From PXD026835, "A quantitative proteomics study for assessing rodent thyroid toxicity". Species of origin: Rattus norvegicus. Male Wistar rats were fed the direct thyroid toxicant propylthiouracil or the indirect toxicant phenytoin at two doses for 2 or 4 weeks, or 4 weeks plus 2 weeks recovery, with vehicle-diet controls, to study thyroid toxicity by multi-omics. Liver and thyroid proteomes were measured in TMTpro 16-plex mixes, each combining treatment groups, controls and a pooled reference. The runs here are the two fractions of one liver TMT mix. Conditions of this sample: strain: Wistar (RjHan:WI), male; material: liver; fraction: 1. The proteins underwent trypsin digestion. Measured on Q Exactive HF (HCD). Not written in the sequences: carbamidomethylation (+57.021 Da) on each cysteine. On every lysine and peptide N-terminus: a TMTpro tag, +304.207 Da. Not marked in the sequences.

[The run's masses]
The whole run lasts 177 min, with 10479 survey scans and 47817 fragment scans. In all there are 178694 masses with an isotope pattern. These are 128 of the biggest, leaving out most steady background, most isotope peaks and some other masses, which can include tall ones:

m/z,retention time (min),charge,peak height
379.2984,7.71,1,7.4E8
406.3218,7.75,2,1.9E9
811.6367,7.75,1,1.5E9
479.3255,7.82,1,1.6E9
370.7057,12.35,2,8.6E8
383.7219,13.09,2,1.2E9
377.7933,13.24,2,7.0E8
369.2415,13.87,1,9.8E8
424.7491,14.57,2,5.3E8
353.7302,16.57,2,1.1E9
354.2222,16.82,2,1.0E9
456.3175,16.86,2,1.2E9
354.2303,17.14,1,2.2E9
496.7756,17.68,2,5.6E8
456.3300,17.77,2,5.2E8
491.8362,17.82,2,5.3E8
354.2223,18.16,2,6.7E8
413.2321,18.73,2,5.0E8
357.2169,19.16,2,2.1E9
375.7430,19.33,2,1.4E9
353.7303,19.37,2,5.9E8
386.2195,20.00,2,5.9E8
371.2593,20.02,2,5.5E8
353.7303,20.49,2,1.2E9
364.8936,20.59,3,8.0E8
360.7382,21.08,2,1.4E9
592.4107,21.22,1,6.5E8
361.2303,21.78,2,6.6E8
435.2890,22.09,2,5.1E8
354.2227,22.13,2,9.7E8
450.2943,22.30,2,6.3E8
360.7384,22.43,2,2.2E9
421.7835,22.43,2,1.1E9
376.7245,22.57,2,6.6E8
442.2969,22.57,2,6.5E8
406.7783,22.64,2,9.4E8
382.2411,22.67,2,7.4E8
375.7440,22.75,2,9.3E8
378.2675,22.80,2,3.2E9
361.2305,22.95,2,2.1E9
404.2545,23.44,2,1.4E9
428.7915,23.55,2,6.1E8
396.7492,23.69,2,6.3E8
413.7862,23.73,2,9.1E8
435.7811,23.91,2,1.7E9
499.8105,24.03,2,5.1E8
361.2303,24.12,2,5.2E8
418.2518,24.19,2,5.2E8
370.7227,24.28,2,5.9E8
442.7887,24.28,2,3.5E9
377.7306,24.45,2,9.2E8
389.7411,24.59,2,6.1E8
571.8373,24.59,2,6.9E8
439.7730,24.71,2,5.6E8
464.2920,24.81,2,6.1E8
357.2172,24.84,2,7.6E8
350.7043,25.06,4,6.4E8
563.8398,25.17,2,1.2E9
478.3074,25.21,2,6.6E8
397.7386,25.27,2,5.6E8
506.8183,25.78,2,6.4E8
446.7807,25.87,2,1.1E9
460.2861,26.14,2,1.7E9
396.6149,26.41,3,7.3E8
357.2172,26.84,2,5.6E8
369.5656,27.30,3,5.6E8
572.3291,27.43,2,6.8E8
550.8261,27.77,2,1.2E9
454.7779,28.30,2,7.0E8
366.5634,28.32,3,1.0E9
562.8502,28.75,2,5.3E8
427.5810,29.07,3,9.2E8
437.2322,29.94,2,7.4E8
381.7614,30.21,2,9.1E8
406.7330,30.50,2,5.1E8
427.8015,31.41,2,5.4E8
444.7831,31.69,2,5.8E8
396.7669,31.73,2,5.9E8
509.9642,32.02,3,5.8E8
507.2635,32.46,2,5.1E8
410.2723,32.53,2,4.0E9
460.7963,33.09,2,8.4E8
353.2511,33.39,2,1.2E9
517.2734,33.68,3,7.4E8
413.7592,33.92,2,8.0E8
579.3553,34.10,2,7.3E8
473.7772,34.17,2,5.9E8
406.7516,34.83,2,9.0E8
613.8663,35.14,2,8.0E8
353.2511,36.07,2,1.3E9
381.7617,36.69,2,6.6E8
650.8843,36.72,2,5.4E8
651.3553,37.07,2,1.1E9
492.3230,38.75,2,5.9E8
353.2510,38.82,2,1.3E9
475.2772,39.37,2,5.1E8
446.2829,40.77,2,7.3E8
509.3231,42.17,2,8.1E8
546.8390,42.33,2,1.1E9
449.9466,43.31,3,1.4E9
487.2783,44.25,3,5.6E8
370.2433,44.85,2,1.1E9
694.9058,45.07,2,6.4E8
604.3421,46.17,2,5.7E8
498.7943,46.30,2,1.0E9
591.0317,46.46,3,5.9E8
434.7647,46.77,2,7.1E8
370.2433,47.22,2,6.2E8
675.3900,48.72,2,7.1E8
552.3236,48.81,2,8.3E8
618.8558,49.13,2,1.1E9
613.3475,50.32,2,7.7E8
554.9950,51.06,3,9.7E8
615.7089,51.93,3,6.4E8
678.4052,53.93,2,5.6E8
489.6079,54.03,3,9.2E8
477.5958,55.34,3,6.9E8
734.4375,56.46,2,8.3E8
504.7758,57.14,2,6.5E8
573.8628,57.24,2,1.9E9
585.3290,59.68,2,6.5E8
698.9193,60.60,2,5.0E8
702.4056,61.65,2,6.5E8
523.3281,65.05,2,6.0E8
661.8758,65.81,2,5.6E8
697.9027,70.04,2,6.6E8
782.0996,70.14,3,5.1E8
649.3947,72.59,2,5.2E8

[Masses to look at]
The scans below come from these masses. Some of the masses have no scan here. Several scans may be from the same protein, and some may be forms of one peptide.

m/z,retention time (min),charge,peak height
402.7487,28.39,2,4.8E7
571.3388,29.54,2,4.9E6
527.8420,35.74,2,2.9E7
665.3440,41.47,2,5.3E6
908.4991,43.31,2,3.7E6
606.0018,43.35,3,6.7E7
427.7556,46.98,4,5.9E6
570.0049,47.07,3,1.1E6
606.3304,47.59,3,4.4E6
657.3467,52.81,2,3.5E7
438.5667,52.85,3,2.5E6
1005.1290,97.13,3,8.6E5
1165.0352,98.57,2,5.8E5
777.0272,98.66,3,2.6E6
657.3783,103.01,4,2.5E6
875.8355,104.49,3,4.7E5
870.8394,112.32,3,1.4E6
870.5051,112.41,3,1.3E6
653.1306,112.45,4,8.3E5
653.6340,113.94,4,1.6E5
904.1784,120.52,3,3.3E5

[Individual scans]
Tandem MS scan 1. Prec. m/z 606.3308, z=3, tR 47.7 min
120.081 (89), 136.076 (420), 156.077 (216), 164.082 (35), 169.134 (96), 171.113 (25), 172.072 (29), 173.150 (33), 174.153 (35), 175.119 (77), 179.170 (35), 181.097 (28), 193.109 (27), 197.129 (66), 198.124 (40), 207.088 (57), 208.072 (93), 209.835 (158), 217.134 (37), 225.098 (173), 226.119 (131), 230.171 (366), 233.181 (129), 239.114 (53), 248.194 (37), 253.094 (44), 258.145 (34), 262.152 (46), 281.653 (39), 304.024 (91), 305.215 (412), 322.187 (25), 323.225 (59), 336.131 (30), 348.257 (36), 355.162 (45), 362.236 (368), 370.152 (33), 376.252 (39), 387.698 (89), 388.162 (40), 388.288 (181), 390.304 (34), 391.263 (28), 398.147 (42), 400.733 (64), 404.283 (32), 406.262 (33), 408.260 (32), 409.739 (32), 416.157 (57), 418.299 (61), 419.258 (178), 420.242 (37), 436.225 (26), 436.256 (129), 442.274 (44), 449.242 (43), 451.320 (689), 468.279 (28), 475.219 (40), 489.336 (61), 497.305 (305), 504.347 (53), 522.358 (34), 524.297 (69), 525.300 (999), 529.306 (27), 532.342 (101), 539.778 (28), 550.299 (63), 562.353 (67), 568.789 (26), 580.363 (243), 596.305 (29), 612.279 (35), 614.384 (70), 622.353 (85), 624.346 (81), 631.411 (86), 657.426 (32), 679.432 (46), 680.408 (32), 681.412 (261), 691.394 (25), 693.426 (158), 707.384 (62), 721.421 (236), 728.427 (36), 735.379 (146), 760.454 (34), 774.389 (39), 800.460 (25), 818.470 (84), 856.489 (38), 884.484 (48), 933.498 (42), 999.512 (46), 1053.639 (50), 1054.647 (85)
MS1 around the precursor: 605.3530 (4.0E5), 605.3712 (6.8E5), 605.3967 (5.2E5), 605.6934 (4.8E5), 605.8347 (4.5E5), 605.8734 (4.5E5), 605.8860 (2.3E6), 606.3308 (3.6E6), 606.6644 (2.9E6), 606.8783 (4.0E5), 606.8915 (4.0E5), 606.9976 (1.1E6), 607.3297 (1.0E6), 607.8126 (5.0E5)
Interpretation: GYPVYN[Deamidated]HTEK
Estimated probability: 0.99
Source protein: Glycine N-acyltransferase-like protein (Glyatl1, B1H250)
Peak annotations: {"136.076": "imm. Y", "169.134": "int. PV-CO", "197.129": "int. PV", "225.098": "int. N[Deamidated]H-CO", "239.114": "int. HT", "253.094": "int. N[Deamidated]H", "305.215": "cleaved tag", "362.236": "b1", "400.733": "y4-H2O^2", "409.739": "y4^2", "416.157": "int. YN[Deamidated]H", "451.320": "y1", "475.219": "int. PVYN[Deamidated]", "497.305": "a2", "525.300": "b2", "539.778": "y6-H2O^2", "562.353": "y2-H2O", "568.789": "b7^2", "580.363": "y2", "612.279": "int. PVYN[Deamidated]H", "622.353": "b3", "681.412": "y3", "693.426": "a4", "721.421": "b4", "800.460": "y4-H2O", "818.470": "y4", "856.489": "a5", "884.484": "b5", "933.498": "y5", "999.512": "b6"}

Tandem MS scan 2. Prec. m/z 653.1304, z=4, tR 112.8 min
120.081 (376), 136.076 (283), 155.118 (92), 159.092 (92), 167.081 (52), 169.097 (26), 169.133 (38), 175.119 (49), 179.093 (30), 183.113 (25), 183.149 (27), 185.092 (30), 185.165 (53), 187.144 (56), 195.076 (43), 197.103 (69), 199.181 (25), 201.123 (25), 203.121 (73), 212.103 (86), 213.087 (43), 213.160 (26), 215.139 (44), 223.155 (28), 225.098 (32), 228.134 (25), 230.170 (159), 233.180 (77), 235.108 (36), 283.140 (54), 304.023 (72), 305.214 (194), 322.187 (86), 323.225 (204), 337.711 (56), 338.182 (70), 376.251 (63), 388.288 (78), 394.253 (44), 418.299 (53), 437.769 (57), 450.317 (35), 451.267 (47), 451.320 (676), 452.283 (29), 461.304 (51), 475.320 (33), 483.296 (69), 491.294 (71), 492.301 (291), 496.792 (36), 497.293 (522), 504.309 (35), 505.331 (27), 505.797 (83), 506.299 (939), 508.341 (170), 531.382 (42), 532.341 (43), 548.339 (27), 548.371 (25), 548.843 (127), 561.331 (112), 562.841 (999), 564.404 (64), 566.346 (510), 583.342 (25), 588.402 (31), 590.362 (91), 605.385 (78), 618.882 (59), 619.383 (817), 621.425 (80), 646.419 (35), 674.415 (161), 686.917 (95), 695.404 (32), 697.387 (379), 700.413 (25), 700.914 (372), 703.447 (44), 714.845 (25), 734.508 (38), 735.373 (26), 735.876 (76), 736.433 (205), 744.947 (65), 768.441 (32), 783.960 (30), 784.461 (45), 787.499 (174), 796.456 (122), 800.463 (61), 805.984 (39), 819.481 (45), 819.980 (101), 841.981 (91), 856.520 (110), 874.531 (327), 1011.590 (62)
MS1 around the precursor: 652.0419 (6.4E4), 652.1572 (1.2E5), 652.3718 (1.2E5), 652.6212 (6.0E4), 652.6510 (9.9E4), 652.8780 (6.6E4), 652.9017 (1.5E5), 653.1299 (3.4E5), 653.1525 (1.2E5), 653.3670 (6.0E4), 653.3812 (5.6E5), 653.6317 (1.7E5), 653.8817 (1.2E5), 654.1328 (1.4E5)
Interpretation: AQGLISHIIYAQTLVMDK
Estimated probability: 0.99
Source protein: Glycine N-acyltransferase-like protein (Glyatl1, B1H250)
Peak annotations: {"136.076": "imm. Y", "183.113": "int. IS-H2O", "185.165": "int. LV-CO", "187.144": "int. TL-CO", "197.103": "int. SH-CO", "201.123": "int. IS", "213.160": "int. LV", "215.139": "int. TL", "225.098": "int. SH", "235.108": "int. YA", "305.214": "cleaved tag", "338.182": "int. ISH", "376.251": "b1", "451.267": "int. LISH", "451.320": "y1", "496.792": "y6-H2O^2", "497.293": "b7-H2O^2", "504.309": "b2", "505.797": "y6^2", "506.299": "b7^2", "548.339": "y2-H2O", "561.331": "b3", "562.841": "b8^2", "566.346": "y2", "619.383": "b9^2", "646.419": "a4", "674.415": "b4", "697.387": "y3", "700.914": "b10^2", "736.433": "b11^2", "787.499": "b5", "796.456": "y4", "800.463": "b12^2", "841.981": "b13-H2O^2", "856.520": "b6-H2O", "874.531": "b6", "1011.590": "b7"}

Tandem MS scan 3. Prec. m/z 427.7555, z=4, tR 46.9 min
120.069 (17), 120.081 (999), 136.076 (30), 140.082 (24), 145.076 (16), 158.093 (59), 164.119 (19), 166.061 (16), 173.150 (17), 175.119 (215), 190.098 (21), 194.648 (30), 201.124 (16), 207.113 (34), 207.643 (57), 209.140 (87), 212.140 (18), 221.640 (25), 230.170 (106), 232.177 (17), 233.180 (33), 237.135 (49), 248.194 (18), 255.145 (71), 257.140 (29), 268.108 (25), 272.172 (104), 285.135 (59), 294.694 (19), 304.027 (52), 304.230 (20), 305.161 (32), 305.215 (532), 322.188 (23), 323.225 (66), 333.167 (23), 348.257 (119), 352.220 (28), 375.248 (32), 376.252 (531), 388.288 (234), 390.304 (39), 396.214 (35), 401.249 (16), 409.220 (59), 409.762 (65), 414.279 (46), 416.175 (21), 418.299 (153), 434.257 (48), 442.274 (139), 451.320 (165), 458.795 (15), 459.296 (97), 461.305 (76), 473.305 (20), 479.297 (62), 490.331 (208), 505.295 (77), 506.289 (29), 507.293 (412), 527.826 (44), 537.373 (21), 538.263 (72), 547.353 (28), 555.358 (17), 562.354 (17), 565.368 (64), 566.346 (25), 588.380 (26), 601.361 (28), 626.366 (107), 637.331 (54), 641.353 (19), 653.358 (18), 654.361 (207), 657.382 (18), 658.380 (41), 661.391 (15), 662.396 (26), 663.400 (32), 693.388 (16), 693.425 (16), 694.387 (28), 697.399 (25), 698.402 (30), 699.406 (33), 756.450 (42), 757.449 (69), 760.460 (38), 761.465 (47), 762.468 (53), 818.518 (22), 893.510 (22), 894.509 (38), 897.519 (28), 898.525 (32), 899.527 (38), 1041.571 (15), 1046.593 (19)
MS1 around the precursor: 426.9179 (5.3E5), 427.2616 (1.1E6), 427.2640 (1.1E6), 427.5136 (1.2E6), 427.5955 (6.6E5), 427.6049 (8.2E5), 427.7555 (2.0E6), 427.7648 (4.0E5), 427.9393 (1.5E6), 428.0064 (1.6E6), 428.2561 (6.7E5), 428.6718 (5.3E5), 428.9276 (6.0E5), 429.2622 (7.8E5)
Interpretation: AMFHVNKPR
Estimated probability: 0.99
Source protein: Fetuin-B (Fetub, Q9QX79)
Peak annotations: {"120.081": "imm. F", "158.093": "y1-NH3", "175.119": "y1", "209.140": "int. HV-CO", "237.135": "int. HV", "255.145": "y2-NH3", "257.140": "int. FH-CO", "272.172": "y2", "285.135": "int. FH", "305.215": "cleaved tag", "348.257": "a1", "352.220": "y6^3", "376.252": "b1", "396.214": "b4^2", "409.762": "y4^2", "416.175": "int. MFH", "459.296": "y5^2", "479.297": "a2", "507.293": "b2", "527.826": "y6^2", "547.353": "int. NK", "601.361": "y7^2", "626.366": "a3", "654.361": "b3", "818.518": "y4"}

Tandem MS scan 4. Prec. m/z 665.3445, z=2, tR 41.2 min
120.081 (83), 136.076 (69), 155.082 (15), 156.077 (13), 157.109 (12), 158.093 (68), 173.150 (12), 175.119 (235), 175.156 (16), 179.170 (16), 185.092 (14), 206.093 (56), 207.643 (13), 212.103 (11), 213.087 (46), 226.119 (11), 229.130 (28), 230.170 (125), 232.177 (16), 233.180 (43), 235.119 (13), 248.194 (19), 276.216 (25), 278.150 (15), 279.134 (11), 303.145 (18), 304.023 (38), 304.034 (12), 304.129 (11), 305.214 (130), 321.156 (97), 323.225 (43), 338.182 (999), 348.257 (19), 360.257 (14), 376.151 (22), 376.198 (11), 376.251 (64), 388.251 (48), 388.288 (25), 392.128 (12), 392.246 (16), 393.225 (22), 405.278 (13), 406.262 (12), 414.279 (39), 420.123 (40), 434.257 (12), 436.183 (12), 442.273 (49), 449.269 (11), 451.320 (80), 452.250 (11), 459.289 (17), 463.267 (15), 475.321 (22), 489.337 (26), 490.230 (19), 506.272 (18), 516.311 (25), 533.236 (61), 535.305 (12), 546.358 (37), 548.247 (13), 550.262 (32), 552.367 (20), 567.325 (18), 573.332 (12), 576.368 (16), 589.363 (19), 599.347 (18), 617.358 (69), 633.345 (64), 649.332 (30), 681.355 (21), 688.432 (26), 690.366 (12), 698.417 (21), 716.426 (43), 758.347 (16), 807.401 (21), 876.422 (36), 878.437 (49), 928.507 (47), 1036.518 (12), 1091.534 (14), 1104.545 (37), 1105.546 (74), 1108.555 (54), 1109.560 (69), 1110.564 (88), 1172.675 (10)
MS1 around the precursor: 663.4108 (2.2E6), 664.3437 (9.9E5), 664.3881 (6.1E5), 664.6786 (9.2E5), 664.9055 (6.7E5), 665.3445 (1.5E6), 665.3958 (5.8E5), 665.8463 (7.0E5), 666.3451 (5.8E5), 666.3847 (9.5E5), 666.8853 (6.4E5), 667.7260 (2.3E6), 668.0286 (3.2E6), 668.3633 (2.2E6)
Interpretation: M[Oxidation]AGTVPDYR
Estimated probability: 0.99
Source protein: Glycine N-acyltransferase-like protein (Glyatl1, B1H250)
Peak annotations: {"136.076": "imm. Y", "157.109": "y1-H2O", "158.093": "y1-NH3", "175.119": "y1", "185.092": "int. PD-CO", "213.087": "int. PD", "305.214": "cleaved tag", "321.156": "y2-NH3", "338.182": "y2", "376.151": "int. PDY", "436.183": "y3-NH3", "452.250": "b1", "459.289": "b2-CH4SO", "516.311": "b3-CH4SO", "533.236": "y4-NH3", "550.262": "y4", "617.358": "b4-CH4SO", "633.345": "precursor-CH4SO^2", "649.332": "y5", "681.355": "b4", "716.426": "b5-CH4SO", "807.401": "y7", "878.437": "y8", "928.507": "b7-CH4SO"}

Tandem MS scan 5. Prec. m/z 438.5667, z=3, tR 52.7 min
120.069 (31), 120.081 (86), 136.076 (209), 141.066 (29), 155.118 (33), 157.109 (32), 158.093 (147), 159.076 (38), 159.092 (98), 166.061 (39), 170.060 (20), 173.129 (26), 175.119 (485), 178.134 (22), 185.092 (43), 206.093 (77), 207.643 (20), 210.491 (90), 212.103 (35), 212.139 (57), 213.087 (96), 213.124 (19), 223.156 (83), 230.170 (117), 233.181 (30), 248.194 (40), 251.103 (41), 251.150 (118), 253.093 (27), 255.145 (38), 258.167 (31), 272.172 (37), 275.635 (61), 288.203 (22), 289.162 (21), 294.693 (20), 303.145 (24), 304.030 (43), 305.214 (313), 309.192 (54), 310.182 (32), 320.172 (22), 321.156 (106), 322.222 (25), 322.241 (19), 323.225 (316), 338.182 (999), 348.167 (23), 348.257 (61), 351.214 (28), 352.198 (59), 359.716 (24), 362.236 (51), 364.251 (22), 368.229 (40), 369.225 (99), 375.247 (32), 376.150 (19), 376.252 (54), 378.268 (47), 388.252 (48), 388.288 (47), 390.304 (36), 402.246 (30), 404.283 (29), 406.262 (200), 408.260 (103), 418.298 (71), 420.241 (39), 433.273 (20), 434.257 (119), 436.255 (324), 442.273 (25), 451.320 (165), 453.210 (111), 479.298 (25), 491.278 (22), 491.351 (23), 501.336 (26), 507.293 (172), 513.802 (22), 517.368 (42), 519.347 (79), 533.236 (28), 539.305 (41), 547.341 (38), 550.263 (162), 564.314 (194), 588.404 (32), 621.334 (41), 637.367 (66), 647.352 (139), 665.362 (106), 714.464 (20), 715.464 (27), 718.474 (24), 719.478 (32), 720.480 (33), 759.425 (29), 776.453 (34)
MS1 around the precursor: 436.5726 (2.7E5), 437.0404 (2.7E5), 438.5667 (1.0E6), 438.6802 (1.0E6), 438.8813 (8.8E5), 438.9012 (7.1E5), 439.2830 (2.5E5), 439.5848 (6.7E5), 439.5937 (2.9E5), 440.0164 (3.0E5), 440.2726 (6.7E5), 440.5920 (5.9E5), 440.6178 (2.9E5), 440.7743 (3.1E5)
Relative to scan 4, the neutral mass is about 16.00 Da lighter. Recurring here: scan 4's y1, y2 and y4. Shifted by that mass: that scan's b1 to 436.255, b4 to 665.362.
Interpretation: MAGTVPDYR
Estimated probability: 0.99
Source protein: Glycine N-acyltransferase-like protein (Glyatl1, B1H250)
Peak annotations: {"136.076": "imm. Y", "141.066": "int. GT-H2O", "157.109": "y1-H2O", "158.093": "y1-NH3", "159.076": "int. GT", "175.119": "y1", "185.092": "int. PD-CO", "213.087": "int. PD", "275.635": "y4^2", "305.214": "cleaved tag", "320.172": "y2-H2O", "321.156": "y2-NH3", "338.182": "y2", "376.150": "int. PDY", "408.260": "a1", "436.255": "b1", "453.210": "y3", "479.298": "a2", "507.293": "b2", "533.236": "y4-NH3", "550.263": "y4", "564.314": "b3", "637.367": "a4", "647.352": "b4-H2O", "665.362": "b4"}

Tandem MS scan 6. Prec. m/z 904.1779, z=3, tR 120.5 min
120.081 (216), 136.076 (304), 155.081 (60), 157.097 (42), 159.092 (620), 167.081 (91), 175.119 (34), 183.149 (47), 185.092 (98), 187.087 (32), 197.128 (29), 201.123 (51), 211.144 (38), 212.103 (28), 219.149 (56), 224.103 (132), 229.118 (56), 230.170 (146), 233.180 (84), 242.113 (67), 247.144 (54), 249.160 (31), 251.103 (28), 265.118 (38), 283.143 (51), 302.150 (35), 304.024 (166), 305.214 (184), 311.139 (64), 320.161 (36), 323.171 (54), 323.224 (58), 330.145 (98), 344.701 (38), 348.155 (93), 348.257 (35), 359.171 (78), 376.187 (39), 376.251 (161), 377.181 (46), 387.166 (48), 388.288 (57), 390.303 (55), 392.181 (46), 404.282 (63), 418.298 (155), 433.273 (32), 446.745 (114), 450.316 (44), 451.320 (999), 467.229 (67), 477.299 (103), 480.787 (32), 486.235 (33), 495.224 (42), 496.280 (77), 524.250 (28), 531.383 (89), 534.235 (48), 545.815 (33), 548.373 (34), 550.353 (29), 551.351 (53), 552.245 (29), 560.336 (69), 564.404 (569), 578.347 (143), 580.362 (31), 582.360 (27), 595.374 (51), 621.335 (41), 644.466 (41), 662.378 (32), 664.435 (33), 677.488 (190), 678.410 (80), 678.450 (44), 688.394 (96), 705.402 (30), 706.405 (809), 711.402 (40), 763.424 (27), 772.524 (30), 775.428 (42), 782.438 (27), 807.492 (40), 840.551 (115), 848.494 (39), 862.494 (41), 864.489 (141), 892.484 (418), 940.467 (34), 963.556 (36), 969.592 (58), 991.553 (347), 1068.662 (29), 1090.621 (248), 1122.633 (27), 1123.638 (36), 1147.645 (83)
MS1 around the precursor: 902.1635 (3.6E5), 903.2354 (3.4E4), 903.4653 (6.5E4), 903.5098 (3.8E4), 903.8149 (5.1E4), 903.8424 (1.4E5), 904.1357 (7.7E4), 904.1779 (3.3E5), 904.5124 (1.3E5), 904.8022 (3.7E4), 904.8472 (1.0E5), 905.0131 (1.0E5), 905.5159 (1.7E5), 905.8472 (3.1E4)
Interpretation: ATTQWVVGPSYFVEYLIK with an M+1 precursor
Estimated probability: 0.99
Source protein: Fetuin-B (Fetub, Q9QX79)
Peak annotations: {"120.081": "imm. F", "136.076": "imm. Y", "155.081": "int. GP", "157.097": "int. VG", "159.092": "imm. W", "167.081": "int. PS-H2O", "185.092": "int. PS", "201.123": "int. VE-CO", "219.149": "int. FV-CO", "224.103": "int. GPS-H2O", "229.118": "int. VE", "242.113": "int. GPS", "247.144": "int. FV", "251.103": "int. SY", "283.143": "int. YF-CO", "305.214": "cleaved tag", "311.139": "int. YF", "330.145": "int. PSY-H2O", "348.155": "int. PSY", "348.257": "a1", "376.187": "int. FVE", "376.251": "b1", "392.181": "int. VEY", "451.320": "y1", "477.299": "b2", "495.224": "int. PSYF", "550.353": "a3", "551.351": "a3+i", "560.336": "b3-H2O", "564.404": "y2", "578.347": "b3", "677.488": "y3", "678.410": "a4", "688.394": "b4-H2O", "706.405": "b4", "840.551": "y4", "864.489": "a5", "892.484": "b5", "963.556": "a6", "969.592": "y5", "991.553": "b6", "1068.662": "y6", "1090.621": "b7", "1147.645": "b8"}

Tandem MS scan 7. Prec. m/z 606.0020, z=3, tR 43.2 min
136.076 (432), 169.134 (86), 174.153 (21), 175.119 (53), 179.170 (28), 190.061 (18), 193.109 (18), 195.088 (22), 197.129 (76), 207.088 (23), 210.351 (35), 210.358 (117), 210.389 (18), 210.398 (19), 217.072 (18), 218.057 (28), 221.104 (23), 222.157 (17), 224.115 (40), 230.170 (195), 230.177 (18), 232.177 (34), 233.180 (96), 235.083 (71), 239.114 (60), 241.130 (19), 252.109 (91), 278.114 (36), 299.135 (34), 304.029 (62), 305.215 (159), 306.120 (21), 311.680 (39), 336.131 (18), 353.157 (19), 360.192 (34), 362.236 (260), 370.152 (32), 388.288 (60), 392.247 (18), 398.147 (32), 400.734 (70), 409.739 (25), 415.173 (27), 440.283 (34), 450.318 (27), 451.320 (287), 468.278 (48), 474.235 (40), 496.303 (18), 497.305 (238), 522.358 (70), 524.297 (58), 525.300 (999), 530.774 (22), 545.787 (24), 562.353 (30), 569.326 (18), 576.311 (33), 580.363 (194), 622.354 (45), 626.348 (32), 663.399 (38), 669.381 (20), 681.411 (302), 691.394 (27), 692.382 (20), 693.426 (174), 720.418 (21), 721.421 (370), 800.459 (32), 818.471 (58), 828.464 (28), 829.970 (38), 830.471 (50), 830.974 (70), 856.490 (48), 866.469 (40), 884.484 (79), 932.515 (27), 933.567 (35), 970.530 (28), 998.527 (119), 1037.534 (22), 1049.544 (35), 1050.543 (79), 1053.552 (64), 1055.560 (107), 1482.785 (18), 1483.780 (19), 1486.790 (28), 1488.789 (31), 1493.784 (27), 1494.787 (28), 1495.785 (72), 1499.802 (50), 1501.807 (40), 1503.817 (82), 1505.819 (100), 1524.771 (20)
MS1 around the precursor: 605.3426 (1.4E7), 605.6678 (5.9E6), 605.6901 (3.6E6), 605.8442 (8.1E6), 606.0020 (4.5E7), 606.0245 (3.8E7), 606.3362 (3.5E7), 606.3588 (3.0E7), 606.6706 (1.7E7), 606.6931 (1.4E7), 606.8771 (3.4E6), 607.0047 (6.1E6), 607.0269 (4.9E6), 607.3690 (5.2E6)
Relative to scan 1, this peptide measures about 0.99 Da lighter. The peaks in common include that scan's b3, b4, b5, y1, y2, y3, y4 and y4^2. Shifted by that mass: that scan's b6 to 998.527, y5 to 932.515.
Interpretation: GYPVYNHTEK
Estimated probability: 0.99
Source protein: Glycine N-acyltransferase-like protein (Glyatl1, B1H250)
Peak annotations: {"136.076": "imm. Y", "169.134": "int. PV-CO", "197.129": "int. PV", "221.104": "int. HT-H2O", "224.115": "int. NH-CO", "239.114": "int. HT", "252.109": "int. NH", "278.114": "int. YN", "305.215": "cleaved tag", "353.157": "int. NHT", "360.192": "int. YPV", "362.236": "b1", "400.734": "y4-H2O^2", "409.739": "y4^2", "415.173": "int. YNH", "451.320": "y1", "474.235": "int. PVYN", "497.305": "a2", "525.300": "b2", "562.353": "y2-H2O", "580.363": "y2", "622.354": "b3", "663.399": "y3-H2O", "681.411": "y3", "693.426": "a4", "721.421": "b4", "800.459": "y4-H2O", "818.471": "y4", "856.490": "a5", "866.469": "b5-H2O", "884.484": "b5", "932.515": "y5", "970.530": "a6", "998.527": "b6"}

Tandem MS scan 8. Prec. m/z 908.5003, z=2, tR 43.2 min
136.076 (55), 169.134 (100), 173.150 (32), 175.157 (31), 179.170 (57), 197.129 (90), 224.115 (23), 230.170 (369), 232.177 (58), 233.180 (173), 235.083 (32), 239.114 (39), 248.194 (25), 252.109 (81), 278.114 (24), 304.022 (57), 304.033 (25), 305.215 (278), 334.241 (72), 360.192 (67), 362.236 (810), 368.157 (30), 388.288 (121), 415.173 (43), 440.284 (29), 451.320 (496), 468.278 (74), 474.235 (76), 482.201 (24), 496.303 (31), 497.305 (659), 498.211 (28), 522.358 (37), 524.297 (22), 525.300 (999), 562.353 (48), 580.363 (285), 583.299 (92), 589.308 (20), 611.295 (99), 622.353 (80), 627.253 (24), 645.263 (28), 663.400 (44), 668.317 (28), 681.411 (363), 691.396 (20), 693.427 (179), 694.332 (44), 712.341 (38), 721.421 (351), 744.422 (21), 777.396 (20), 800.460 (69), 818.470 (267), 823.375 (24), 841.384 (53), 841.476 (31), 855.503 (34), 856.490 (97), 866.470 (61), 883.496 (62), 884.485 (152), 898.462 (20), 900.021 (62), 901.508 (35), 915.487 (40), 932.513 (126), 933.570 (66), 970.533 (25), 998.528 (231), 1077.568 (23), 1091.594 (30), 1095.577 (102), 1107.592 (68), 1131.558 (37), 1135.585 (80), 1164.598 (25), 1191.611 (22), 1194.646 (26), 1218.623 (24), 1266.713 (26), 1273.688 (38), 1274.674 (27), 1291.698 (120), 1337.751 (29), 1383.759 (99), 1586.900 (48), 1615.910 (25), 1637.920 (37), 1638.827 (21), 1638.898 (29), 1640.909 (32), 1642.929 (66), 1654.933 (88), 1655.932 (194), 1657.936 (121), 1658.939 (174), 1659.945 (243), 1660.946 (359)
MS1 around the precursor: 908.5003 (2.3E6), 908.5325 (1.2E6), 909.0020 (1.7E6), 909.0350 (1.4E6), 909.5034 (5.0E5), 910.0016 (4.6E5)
The same neutral mass as scan 7, at another charge and at about the same time. Recurring here: that scan's b4, b5, b6, y1, y2, y3, y4 and y5.
Interpretation: GYPVYNHTEK
Estimated probability: 0.99
Source protein: Glycine N-acyltransferase-like protein (Glyatl1, B1H250)
Peak annotations: {"136.076": "imm. Y", "169.134": "int. PV-CO", "197.129": "int. PV", "224.115": "int. NH-CO", "239.114": "int. HT", "252.109": "int. NH", "278.114": "int. YN", "305.215": "cleaved tag", "334.241": "a1", "360.192": "int. YPV", "362.236": "b1", "368.157": "int. HTE", "415.173": "int. YNH", "451.320": "y1", "474.235": "int. PVYN", "482.201": "int. NHTE", "497.305": "a2", "525.300": "b2", "562.353": "y2-H2O", "580.363": "y2", "589.308": "y7-NH3^2", "611.295": "int. PVYNH", "622.353": "b3", "663.400": "y3-H2O", "681.411": "y3", "693.427": "a4", "712.341": "int. PVYNHT", "721.421": "b4", "800.460": "y4-H2O", "818.470": "y4", "856.490": "a5", "866.470": "b5-H2O", "884.485": "b5", "915.487": "y5-NH3", "932.513": "y5", "970.533": "a6", "998.528": "b6", "1077.568": "y6-H2O", "1095.577": "y6", "1107.592": "a7", "1135.585": "b7", "1194.646": "y7", "1218.623": "b8-H2O", "1273.688": "y8-H2O", "1274.674": "y8-NH3", "1291.698": "y8"}

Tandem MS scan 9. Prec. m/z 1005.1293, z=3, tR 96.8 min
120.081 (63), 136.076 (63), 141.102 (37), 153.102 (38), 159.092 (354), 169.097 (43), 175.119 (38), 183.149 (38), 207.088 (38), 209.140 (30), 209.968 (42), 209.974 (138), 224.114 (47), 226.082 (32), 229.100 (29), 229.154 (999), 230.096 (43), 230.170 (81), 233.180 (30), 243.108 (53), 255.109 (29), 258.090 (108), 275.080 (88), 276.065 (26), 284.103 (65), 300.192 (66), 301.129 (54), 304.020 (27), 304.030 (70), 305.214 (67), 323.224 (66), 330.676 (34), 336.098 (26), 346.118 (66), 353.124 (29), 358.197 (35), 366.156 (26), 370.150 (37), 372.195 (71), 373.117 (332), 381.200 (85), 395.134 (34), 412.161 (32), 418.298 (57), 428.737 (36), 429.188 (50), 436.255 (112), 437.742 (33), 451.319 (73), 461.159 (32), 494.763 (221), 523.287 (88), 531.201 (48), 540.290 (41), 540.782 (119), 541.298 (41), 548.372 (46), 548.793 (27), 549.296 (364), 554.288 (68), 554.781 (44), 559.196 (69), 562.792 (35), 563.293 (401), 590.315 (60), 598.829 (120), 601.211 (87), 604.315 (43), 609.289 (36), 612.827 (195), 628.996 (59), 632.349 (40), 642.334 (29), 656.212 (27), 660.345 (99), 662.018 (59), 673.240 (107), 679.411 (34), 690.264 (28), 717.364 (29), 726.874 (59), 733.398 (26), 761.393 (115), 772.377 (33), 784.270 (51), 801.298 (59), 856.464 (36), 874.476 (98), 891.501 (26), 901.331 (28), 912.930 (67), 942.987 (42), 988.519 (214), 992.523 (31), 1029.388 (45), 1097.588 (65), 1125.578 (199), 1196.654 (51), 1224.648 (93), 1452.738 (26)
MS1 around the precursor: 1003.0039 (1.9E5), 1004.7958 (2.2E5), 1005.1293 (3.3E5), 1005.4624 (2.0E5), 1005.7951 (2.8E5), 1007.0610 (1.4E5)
Interpretation: MSHTLNHVPMPCDWNQWNCAPL with an M+1 precursor
Estimated probability: 0.98
Source protein: Glycine N-acyltransferase-like protein (Glyatl1, B1H250)
Peak annotations: {"141.102": "int. AP-CO", "159.092": "imm. W", "169.097": "int. AP", "229.100": "int. PM", "229.154": "y2", "230.096": "int. PC-CO", "243.108": "int. NQ", "258.090": "int. PC", "275.080": "int. NC", "276.065": "int. CD", "300.192": "y3", "301.129": "int. WN", "305.214": "cleaved tag", "330.676": "b3^2", "346.118": "int. NCA", "372.195": "b4-H2O^2", "373.117": "int. PCD", "381.200": "b4^2", "428.737": "b5-H2O^2", "429.188": "int. WNQ", "436.255": "b1", "437.742": "b5^2", "461.159": "int. WNC", "494.763": "b6^2", "523.287": "b2", "554.288": "b7-H2O^2", "554.781": "b7-NH3^2", "559.196": "int. PCDW", "563.293": "b7^2", "601.211": "int. PMPCD", "604.315": "b8-NH3^2", "612.827": "b8^2", "632.349": "a3", "642.334": "b3-H2O", "660.345": "b3", "673.240": "int. PCDWN", "726.874": "b10^2", "733.398": "a4", "761.393": "b4", "801.298": "int. PCDWNQ", "856.464": "b5-H2O", "874.476": "b5", "912.930": "b13^2", "988.519": "b6", "1097.588": "a7", "1125.578": "b7", "1196.654": "a8", "1224.648": "b8", "1452.738": "b10"}

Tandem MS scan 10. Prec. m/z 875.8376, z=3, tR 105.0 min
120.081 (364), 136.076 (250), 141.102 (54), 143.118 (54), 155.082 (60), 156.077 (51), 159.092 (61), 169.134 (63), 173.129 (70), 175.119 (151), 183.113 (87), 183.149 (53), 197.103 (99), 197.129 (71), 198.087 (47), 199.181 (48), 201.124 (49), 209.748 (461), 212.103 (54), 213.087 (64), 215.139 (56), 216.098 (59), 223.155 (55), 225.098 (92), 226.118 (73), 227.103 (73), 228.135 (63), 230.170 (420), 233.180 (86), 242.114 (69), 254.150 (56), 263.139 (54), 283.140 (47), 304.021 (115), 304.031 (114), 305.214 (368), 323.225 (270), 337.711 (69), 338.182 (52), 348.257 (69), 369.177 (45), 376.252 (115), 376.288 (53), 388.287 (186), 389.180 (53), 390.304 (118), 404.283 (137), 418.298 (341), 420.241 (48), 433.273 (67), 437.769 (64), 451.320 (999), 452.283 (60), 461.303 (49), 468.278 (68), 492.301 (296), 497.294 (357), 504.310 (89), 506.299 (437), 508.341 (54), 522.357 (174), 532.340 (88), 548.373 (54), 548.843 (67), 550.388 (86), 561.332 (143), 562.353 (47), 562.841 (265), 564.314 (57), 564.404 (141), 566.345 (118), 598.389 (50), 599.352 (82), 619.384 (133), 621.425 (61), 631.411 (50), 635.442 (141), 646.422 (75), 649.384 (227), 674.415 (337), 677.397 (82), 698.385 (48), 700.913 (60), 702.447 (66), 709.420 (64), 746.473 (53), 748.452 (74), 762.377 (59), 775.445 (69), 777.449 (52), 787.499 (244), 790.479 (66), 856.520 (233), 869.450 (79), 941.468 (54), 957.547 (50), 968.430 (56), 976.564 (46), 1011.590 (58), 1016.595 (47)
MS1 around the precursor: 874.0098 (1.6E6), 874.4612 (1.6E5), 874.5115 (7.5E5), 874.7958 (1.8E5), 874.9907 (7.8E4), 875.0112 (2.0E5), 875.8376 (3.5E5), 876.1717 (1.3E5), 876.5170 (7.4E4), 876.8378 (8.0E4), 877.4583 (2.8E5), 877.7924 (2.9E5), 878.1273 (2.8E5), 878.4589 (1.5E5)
Against scan 2, the neutral mass is about 16.00 Da heavier. Recurring here: scan 2's b5, b7, b7^2, b8^2, b9^2, b10^2, y1 and y2.
Interpretation: AQGLISHIIYAQTLVM[Oxidation]DK
Estimated probability: 0.99
Source protein: Glycine N-acyltransferase-like protein (Glyatl1, B1H250)
Peak annotations: {"136.076": "imm. Y", "305.214": "cleaved tag", "338.182": "int. ISH", "348.257": "a1", "376.252": "b1", "451.320": "y1", "497.294": "b7-H2O^2", "504.310": "b2", "506.299": "b7^2", "561.332": "b3", "562.841": "b8^2", "566.345": "y2", "619.384": "b9^2", "646.422": "a4", "649.384": "y3-CH4SO", "674.415": "b4", "700.913": "b10^2", "748.452": "y4-CH4SO", "787.499": "b5", "856.520": "b6-H2O", "1011.590": "b7"}

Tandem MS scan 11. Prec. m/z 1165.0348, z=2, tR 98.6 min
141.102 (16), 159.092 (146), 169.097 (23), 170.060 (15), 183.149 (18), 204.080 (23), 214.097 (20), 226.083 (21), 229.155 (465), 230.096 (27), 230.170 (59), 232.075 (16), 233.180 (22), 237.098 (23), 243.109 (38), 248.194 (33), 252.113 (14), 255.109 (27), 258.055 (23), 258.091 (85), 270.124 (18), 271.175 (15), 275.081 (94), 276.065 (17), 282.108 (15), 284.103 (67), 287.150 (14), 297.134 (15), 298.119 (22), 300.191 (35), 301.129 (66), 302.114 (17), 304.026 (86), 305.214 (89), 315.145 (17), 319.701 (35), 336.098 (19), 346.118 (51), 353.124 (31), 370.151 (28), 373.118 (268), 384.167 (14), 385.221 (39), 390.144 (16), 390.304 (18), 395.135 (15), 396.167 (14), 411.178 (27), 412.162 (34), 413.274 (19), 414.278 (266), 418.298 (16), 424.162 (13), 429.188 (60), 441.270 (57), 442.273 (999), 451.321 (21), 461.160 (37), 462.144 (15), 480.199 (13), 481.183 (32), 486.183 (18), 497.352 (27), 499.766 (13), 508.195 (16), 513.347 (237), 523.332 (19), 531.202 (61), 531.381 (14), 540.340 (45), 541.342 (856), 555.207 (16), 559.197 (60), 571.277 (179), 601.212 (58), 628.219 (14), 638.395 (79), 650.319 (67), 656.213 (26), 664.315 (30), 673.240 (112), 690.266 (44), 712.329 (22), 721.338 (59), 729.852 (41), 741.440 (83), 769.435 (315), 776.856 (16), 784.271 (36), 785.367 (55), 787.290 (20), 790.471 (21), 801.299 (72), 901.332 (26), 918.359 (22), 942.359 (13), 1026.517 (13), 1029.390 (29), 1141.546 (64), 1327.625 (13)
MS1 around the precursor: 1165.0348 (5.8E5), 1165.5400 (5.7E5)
Interpretation: HVPMPCDWNQWNCAPL
Estimated probability: 0.99
Source protein: Glycine N-acyltransferase-like protein (Glyatl1, B1H250)
Peak annotations: {"141.102": "int. AP-CO", "159.092": "imm. W", "169.097": "int. AP", "204.080": "int. CA-CO", "229.155": "y2", "230.096": "int. PC-CO", "232.075": "int. CA", "243.109": "int. NQ", "258.091": "int. PC", "275.081": "int. NC", "276.065": "int. CD", "287.150": "int. QW-CO", "300.191": "y3", "301.129": "int. WN", "302.114": "int. DW", "305.214": "cleaved tag", "315.145": "int. QW", "346.118": "int. NCA", "373.118": "int. PCD", "414.278": "a1", "429.188": "int. WNQ", "442.273": "b1", "461.160": "int. WNC", "462.144": "int. CDW", "486.183": "int. PMPC", "513.347": "a2", "523.332": "b2-H2O", "541.342": "b2", "559.197": "int. PCDW", "601.212": "int. PMPCD", "638.395": "b3", "664.315": "b8^2", "673.240": "int. PCDWN", "712.329": "b9-H2O^2", "721.338": "b9^2", "741.440": "a4", "769.435": "b4", "776.856": "b10-NH3^2", "785.367": "b10^2", "787.290": "int. PMPCDW", "801.299": "int. PCDWNQ", "1026.517": "b6", "1141.546": "b7", "1327.625": "b8"}

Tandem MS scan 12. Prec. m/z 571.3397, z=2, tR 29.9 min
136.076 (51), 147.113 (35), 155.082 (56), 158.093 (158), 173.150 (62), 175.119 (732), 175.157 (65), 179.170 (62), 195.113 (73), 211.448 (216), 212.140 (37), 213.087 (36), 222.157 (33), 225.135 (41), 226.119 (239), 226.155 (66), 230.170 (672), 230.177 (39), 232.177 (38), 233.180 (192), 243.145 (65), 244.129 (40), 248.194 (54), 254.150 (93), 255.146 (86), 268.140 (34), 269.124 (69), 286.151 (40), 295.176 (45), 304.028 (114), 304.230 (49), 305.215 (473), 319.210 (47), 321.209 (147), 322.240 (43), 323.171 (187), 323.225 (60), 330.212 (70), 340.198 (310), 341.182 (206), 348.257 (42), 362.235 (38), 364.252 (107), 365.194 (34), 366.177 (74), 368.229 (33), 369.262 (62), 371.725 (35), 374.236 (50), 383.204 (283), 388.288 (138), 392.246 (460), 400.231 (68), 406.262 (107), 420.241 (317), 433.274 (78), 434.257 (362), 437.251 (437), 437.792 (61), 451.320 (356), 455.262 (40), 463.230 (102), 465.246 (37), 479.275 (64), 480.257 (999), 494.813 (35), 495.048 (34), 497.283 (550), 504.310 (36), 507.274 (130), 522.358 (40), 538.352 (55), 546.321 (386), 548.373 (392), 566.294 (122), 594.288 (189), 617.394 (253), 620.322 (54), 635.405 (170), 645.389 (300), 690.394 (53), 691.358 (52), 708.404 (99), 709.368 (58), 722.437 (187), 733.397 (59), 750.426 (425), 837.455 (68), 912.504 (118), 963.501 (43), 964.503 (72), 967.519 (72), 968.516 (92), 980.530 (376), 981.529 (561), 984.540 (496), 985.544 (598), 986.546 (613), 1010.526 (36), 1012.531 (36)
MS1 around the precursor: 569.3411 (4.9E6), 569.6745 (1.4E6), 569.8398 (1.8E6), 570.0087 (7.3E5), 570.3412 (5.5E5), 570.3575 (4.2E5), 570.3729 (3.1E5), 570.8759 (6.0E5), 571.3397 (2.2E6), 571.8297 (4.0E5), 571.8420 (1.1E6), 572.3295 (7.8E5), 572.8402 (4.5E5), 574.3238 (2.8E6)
Interpretation: SPGVPPQR
Estimated probability: 0.90
Source protein: Fetuin-B (Fetub, Q9QX79)
Peak annotations: {"158.093": "y1-NH3", "175.119": "y1", "254.150": "int. PGV", "286.151": "y2-NH3", "305.215": "cleaved tag", "323.171": "int. PPQ", "364.252": "a1", "383.204": "y3-NH3", "392.246": "b1", "400.231": "y3", "479.275": "y4-H2O", "480.257": "y4-NH3", "497.283": "y4", "546.321": "b3", "617.394": "a4", "645.389": "b4", "733.397": "y7-NH3", "750.426": "y7"}

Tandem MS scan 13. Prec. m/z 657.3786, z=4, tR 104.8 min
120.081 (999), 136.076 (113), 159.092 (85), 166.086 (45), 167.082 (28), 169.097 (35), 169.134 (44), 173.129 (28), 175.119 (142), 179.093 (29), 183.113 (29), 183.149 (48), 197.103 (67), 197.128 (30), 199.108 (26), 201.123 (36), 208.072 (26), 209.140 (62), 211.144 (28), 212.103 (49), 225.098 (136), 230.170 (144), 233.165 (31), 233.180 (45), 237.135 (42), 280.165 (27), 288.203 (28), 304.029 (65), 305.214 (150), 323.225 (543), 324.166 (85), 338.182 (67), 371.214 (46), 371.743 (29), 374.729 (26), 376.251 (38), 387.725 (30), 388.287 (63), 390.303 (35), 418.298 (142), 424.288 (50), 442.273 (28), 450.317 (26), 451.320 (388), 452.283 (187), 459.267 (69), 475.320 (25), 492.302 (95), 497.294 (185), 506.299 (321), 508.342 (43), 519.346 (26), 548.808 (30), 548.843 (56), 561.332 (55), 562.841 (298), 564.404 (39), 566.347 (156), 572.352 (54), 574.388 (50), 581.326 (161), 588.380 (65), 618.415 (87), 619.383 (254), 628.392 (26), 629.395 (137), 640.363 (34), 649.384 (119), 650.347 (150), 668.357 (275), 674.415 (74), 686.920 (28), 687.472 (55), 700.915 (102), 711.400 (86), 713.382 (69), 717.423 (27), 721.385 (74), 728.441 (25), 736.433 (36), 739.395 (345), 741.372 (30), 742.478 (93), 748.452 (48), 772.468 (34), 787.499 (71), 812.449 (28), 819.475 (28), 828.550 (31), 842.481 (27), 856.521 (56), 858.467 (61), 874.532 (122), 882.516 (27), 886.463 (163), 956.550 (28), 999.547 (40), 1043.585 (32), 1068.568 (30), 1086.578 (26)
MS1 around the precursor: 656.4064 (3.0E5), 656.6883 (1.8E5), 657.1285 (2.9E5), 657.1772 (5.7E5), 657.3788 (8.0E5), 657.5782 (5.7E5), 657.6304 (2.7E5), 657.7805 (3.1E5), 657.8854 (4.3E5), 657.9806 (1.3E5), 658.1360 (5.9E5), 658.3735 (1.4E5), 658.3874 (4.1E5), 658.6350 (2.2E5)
Interpretation: AQGLISHIIYAQTLVM[Oxidation]DK with an M+1 precursor
Estimated probability: 0.98
Source protein: Glycine N-acyltransferase-like protein (Glyatl1, B1H250)
Peak annotations: {"136.076": "imm. Y", "305.214": "cleaved tag", "338.182": "int. ISH", "376.251": "b1", "451.320": "y1", "497.294": "b7-H2O^2", "506.299": "b7^2", "561.332": "b3", "562.841": "b8^2", "566.347": "y2", "619.383": "b9^2", "649.384": "y3-CH4SO", "674.415": "b4", "700.915": "b10^2", "713.382": "y3", "736.433": "b11^2", "748.452": "y4-CH4SO", "787.499": "b5", "812.449": "y4", "856.521": "b6-H2O", "874.532": "b6"}

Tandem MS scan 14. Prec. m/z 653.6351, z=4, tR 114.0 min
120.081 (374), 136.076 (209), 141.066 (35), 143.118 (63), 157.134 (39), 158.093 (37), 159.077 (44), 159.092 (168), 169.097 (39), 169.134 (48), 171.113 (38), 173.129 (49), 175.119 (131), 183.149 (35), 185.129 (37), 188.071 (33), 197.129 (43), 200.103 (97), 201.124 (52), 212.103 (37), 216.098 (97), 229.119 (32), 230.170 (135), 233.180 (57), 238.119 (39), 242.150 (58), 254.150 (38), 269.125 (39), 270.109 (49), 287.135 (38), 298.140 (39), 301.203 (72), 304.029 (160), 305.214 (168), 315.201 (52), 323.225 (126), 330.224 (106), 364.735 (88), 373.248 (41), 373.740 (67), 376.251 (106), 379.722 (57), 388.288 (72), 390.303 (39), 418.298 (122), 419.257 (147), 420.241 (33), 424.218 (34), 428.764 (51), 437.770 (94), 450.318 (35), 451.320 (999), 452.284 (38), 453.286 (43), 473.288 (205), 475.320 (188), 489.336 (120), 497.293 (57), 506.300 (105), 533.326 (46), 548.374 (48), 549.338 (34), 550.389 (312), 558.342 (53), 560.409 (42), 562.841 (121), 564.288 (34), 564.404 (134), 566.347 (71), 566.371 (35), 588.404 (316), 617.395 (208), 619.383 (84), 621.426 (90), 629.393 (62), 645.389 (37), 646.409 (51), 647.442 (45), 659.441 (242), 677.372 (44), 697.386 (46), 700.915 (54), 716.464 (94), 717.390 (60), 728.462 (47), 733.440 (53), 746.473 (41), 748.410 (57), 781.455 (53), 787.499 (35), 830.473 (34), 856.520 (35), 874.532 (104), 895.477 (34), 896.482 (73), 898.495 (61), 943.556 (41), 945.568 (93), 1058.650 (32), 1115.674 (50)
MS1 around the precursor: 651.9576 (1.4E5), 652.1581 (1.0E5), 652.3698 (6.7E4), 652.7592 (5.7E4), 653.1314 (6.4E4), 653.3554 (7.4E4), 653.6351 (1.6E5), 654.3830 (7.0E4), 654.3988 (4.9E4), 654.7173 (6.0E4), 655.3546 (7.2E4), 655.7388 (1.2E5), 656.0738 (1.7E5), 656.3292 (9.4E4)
Interpretation: AQGLISHIIYAQTLVMDK with an M+2 precursor
Estimated probability: 0.98
Source protein: Glycine N-acyltransferase-like protein (Glyatl1, B1H250)
Peak annotations: {"136.076": "imm. Y", "305.214": "cleaved tag", "376.251": "b1", "451.320": "y1", "497.293": "b7-H2O^2", "506.300": "b7^2", "562.841": "b8^2", "566.347": "y2", "619.383": "b9^2", "697.386": "y3", "700.915": "b10^2", "787.499": "b5", "856.520": "b6-H2O", "874.532": "b6"}

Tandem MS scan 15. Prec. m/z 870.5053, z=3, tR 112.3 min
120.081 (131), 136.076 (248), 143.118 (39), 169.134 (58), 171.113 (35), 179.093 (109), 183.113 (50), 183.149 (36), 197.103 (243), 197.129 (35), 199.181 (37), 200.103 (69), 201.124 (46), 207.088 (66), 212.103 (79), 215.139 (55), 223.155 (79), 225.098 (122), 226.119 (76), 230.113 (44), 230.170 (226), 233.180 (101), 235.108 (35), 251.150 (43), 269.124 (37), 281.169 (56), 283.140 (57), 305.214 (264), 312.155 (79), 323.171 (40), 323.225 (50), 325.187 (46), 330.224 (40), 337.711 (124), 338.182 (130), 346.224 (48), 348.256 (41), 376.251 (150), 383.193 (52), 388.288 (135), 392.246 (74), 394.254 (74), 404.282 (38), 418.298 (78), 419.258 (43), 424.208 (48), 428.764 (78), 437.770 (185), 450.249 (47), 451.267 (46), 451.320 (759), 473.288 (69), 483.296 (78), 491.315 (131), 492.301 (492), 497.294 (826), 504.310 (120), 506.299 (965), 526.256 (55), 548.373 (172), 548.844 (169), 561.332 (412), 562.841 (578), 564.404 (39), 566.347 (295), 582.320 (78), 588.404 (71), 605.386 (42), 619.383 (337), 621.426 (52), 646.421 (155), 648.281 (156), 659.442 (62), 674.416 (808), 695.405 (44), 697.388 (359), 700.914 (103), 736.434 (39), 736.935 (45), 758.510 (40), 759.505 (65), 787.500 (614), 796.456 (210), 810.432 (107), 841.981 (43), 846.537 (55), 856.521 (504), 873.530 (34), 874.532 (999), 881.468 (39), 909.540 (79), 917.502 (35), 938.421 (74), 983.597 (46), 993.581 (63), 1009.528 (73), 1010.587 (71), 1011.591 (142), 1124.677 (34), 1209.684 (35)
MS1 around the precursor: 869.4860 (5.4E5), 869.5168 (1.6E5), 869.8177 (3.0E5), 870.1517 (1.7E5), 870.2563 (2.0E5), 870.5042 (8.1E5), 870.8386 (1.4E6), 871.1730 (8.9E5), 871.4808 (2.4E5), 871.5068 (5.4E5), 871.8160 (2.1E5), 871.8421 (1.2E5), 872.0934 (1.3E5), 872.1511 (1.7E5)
Same neutral mass as scan 2, in a different charge state. The peaks in common include that scan's b8^2, b9^2, b10^2, b11^2, y1, y2, y3 and y4.
Interpretation: AQGLISHIIYAQTLVMDK
Estimated probability: 0.99
Source protein: Glycine N-acyltransferase-like protein (Glyatl1, B1H250)
Peak annotations: {"136.076": "imm. Y", "143.118": "int. GL-CO", "171.113": "int. GL", "183.113": "int. IS-H2O", "197.103": "int. SH-CO", "197.129": "int. TL-H2O", "200.103": "int. AQ", "201.124": "int. IS", "207.088": "int. SH-H2O", "212.103": "int. QT-H2O", "215.139": "int. TL", "223.155": "int. HI-CO", "225.098": "int. SH", "230.113": "int. QT", "235.108": "int. YA", "251.150": "int. HI", "305.214": "cleaved tag", "338.182": "int. ISH", "348.256": "a1", "376.251": "b1", "451.267": "int. LISH", "451.320": "y1", "497.294": "b7-H2O^2", "504.310": "b2", "506.299": "b7^2", "561.332": "b3", "562.841": "b8^2", "566.347": "y2", "619.383": "b9^2", "646.421": "a4", "674.416": "b4", "697.388": "y3", "700.914": "b10^2", "736.434": "b11^2", "736.935": "b11^2+i", "759.505": "a5", "787.500": "b5", "796.456": "y4", "841.981": "b13-H2O^2", "846.537": "a6", "856.521": "b6-H2O", "874.532": "b6", "909.540": "y5", "983.597": "a7", "993.581": "b7-H2O", "1010.587": "y6", "1011.591": "b7", "1124.677": "b8", "1209.684": "y8"}

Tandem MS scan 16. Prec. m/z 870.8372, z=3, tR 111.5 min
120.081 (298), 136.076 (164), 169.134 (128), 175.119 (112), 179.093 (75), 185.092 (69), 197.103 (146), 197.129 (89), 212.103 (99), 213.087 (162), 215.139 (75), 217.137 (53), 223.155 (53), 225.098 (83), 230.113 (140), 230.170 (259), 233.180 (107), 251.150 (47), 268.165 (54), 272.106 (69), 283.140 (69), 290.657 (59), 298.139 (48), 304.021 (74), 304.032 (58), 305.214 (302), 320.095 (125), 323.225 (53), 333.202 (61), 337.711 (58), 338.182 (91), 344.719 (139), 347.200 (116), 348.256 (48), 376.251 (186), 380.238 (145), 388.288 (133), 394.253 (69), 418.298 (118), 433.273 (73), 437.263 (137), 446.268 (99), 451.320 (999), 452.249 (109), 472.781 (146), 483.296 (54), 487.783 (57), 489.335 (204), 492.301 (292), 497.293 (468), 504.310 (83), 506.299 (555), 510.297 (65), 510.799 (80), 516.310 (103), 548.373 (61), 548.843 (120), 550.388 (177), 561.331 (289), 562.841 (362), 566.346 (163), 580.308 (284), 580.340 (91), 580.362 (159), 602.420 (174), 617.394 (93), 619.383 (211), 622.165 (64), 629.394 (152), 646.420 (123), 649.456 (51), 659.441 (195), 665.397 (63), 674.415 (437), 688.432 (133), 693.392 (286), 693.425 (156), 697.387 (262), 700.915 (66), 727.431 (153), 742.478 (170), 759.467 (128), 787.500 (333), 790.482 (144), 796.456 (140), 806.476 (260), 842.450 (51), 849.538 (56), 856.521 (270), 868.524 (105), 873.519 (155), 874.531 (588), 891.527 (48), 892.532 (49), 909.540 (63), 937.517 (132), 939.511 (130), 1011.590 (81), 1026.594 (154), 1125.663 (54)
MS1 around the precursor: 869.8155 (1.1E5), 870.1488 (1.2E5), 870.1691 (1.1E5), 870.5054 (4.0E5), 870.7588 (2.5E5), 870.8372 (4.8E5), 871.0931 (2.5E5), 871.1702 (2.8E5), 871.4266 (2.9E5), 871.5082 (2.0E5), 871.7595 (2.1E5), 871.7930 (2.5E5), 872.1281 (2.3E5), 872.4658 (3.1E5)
Interpretation: AQGLISHIIYAQTLVMDK with an M+1 precursor
Estimated probability: 0.98
Source protein: Glycine N-acyltransferase-like protein (Glyatl1, B1H250)
Peak annotations: {"136.076": "imm. Y", "305.214": "cleaved tag", "338.182": "int. ISH", "348.256": "a1", "376.251": "b1", "446.268": "y5-H2O^2", "451.320": "y1", "497.293": "b7-H2O^2", "504.310": "b2", "506.299": "b7^2", "561.331": "b3", "562.841": "b8^2", "566.346": "y2", "619.383": "b9^2", "646.420": "a4", "674.415": "b4", "697.387": "y3", "700.915": "b10^2", "727.431": "b11-H2O^2", "787.500": "b5", "796.456": "y4", "856.521": "b6-H2O", "874.531": "b6", "891.527": "y5-H2O", "892.532": "y5-H2O+i", "909.540": "y5", "1011.590": "b7"}

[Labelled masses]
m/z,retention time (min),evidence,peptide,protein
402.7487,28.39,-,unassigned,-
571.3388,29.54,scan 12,SPGVPPQR,Fetub
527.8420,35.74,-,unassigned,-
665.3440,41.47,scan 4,M[Oxidation]AGTVPDYR,Glyatl1
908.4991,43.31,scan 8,GYPVYNHTEK,Glyatl1
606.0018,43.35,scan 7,GYPVYNHTEK,Glyatl1
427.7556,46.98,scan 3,AMFHVNKPR,Fetub
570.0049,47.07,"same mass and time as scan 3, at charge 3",AMFHVNKPR,Fetub
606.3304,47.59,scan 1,GYPVYN[Deamidated]HTEK,Glyatl1
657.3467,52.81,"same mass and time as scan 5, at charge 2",MAGTVPDYR,Glyatl1
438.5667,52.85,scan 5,MAGTVPDYR,Glyatl1
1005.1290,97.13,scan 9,MSHTLNHVPMPCDWNQWNCAPL with an M+1 precursor,Glyatl1
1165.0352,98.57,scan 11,HVPMPCDWNQWNCAPL,Glyatl1
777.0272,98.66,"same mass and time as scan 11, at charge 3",HVPMPCDWNQWNCAPL,Glyatl1
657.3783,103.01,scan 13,AQGLISHIIYAQTLVM[Oxidation]DK with an M+1 precursor,Glyatl1
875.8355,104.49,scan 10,AQGLISHIIYAQTLVM[Oxidation]DK,Glyatl1
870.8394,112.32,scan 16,AQGLISHIIYAQTLVMDK with an M+1 precursor,Glyatl1
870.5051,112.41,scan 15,AQGLISHIIYAQTLVMDK,Glyatl1
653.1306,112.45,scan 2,AQGLISHIIYAQTLVMDK,Glyatl1
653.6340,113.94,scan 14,AQGLISHIIYAQTLVMDK with an M+2 precursor,Glyatl1
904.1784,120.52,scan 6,ATTQWVVGPSYFVEYLIK with an M+1 precursor,Fetub

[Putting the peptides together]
- Scans 1, 2, 4, 5, 7, 8, 9, 10, 11, 13, 14, 15 and 16: 5 peptides of Glycine N-acyltransferase-like protein (Glyatl1, B1H250). These scans cover residues 230-256, 258-267 and 275-296 of its 296 residues.
- Scans 3, 6 and 12: 3 peptides of Fetuin-B (Fetub, Q9QX79). These scans cover residues 122-130, 196-213 and 244-251 of its 378 residues.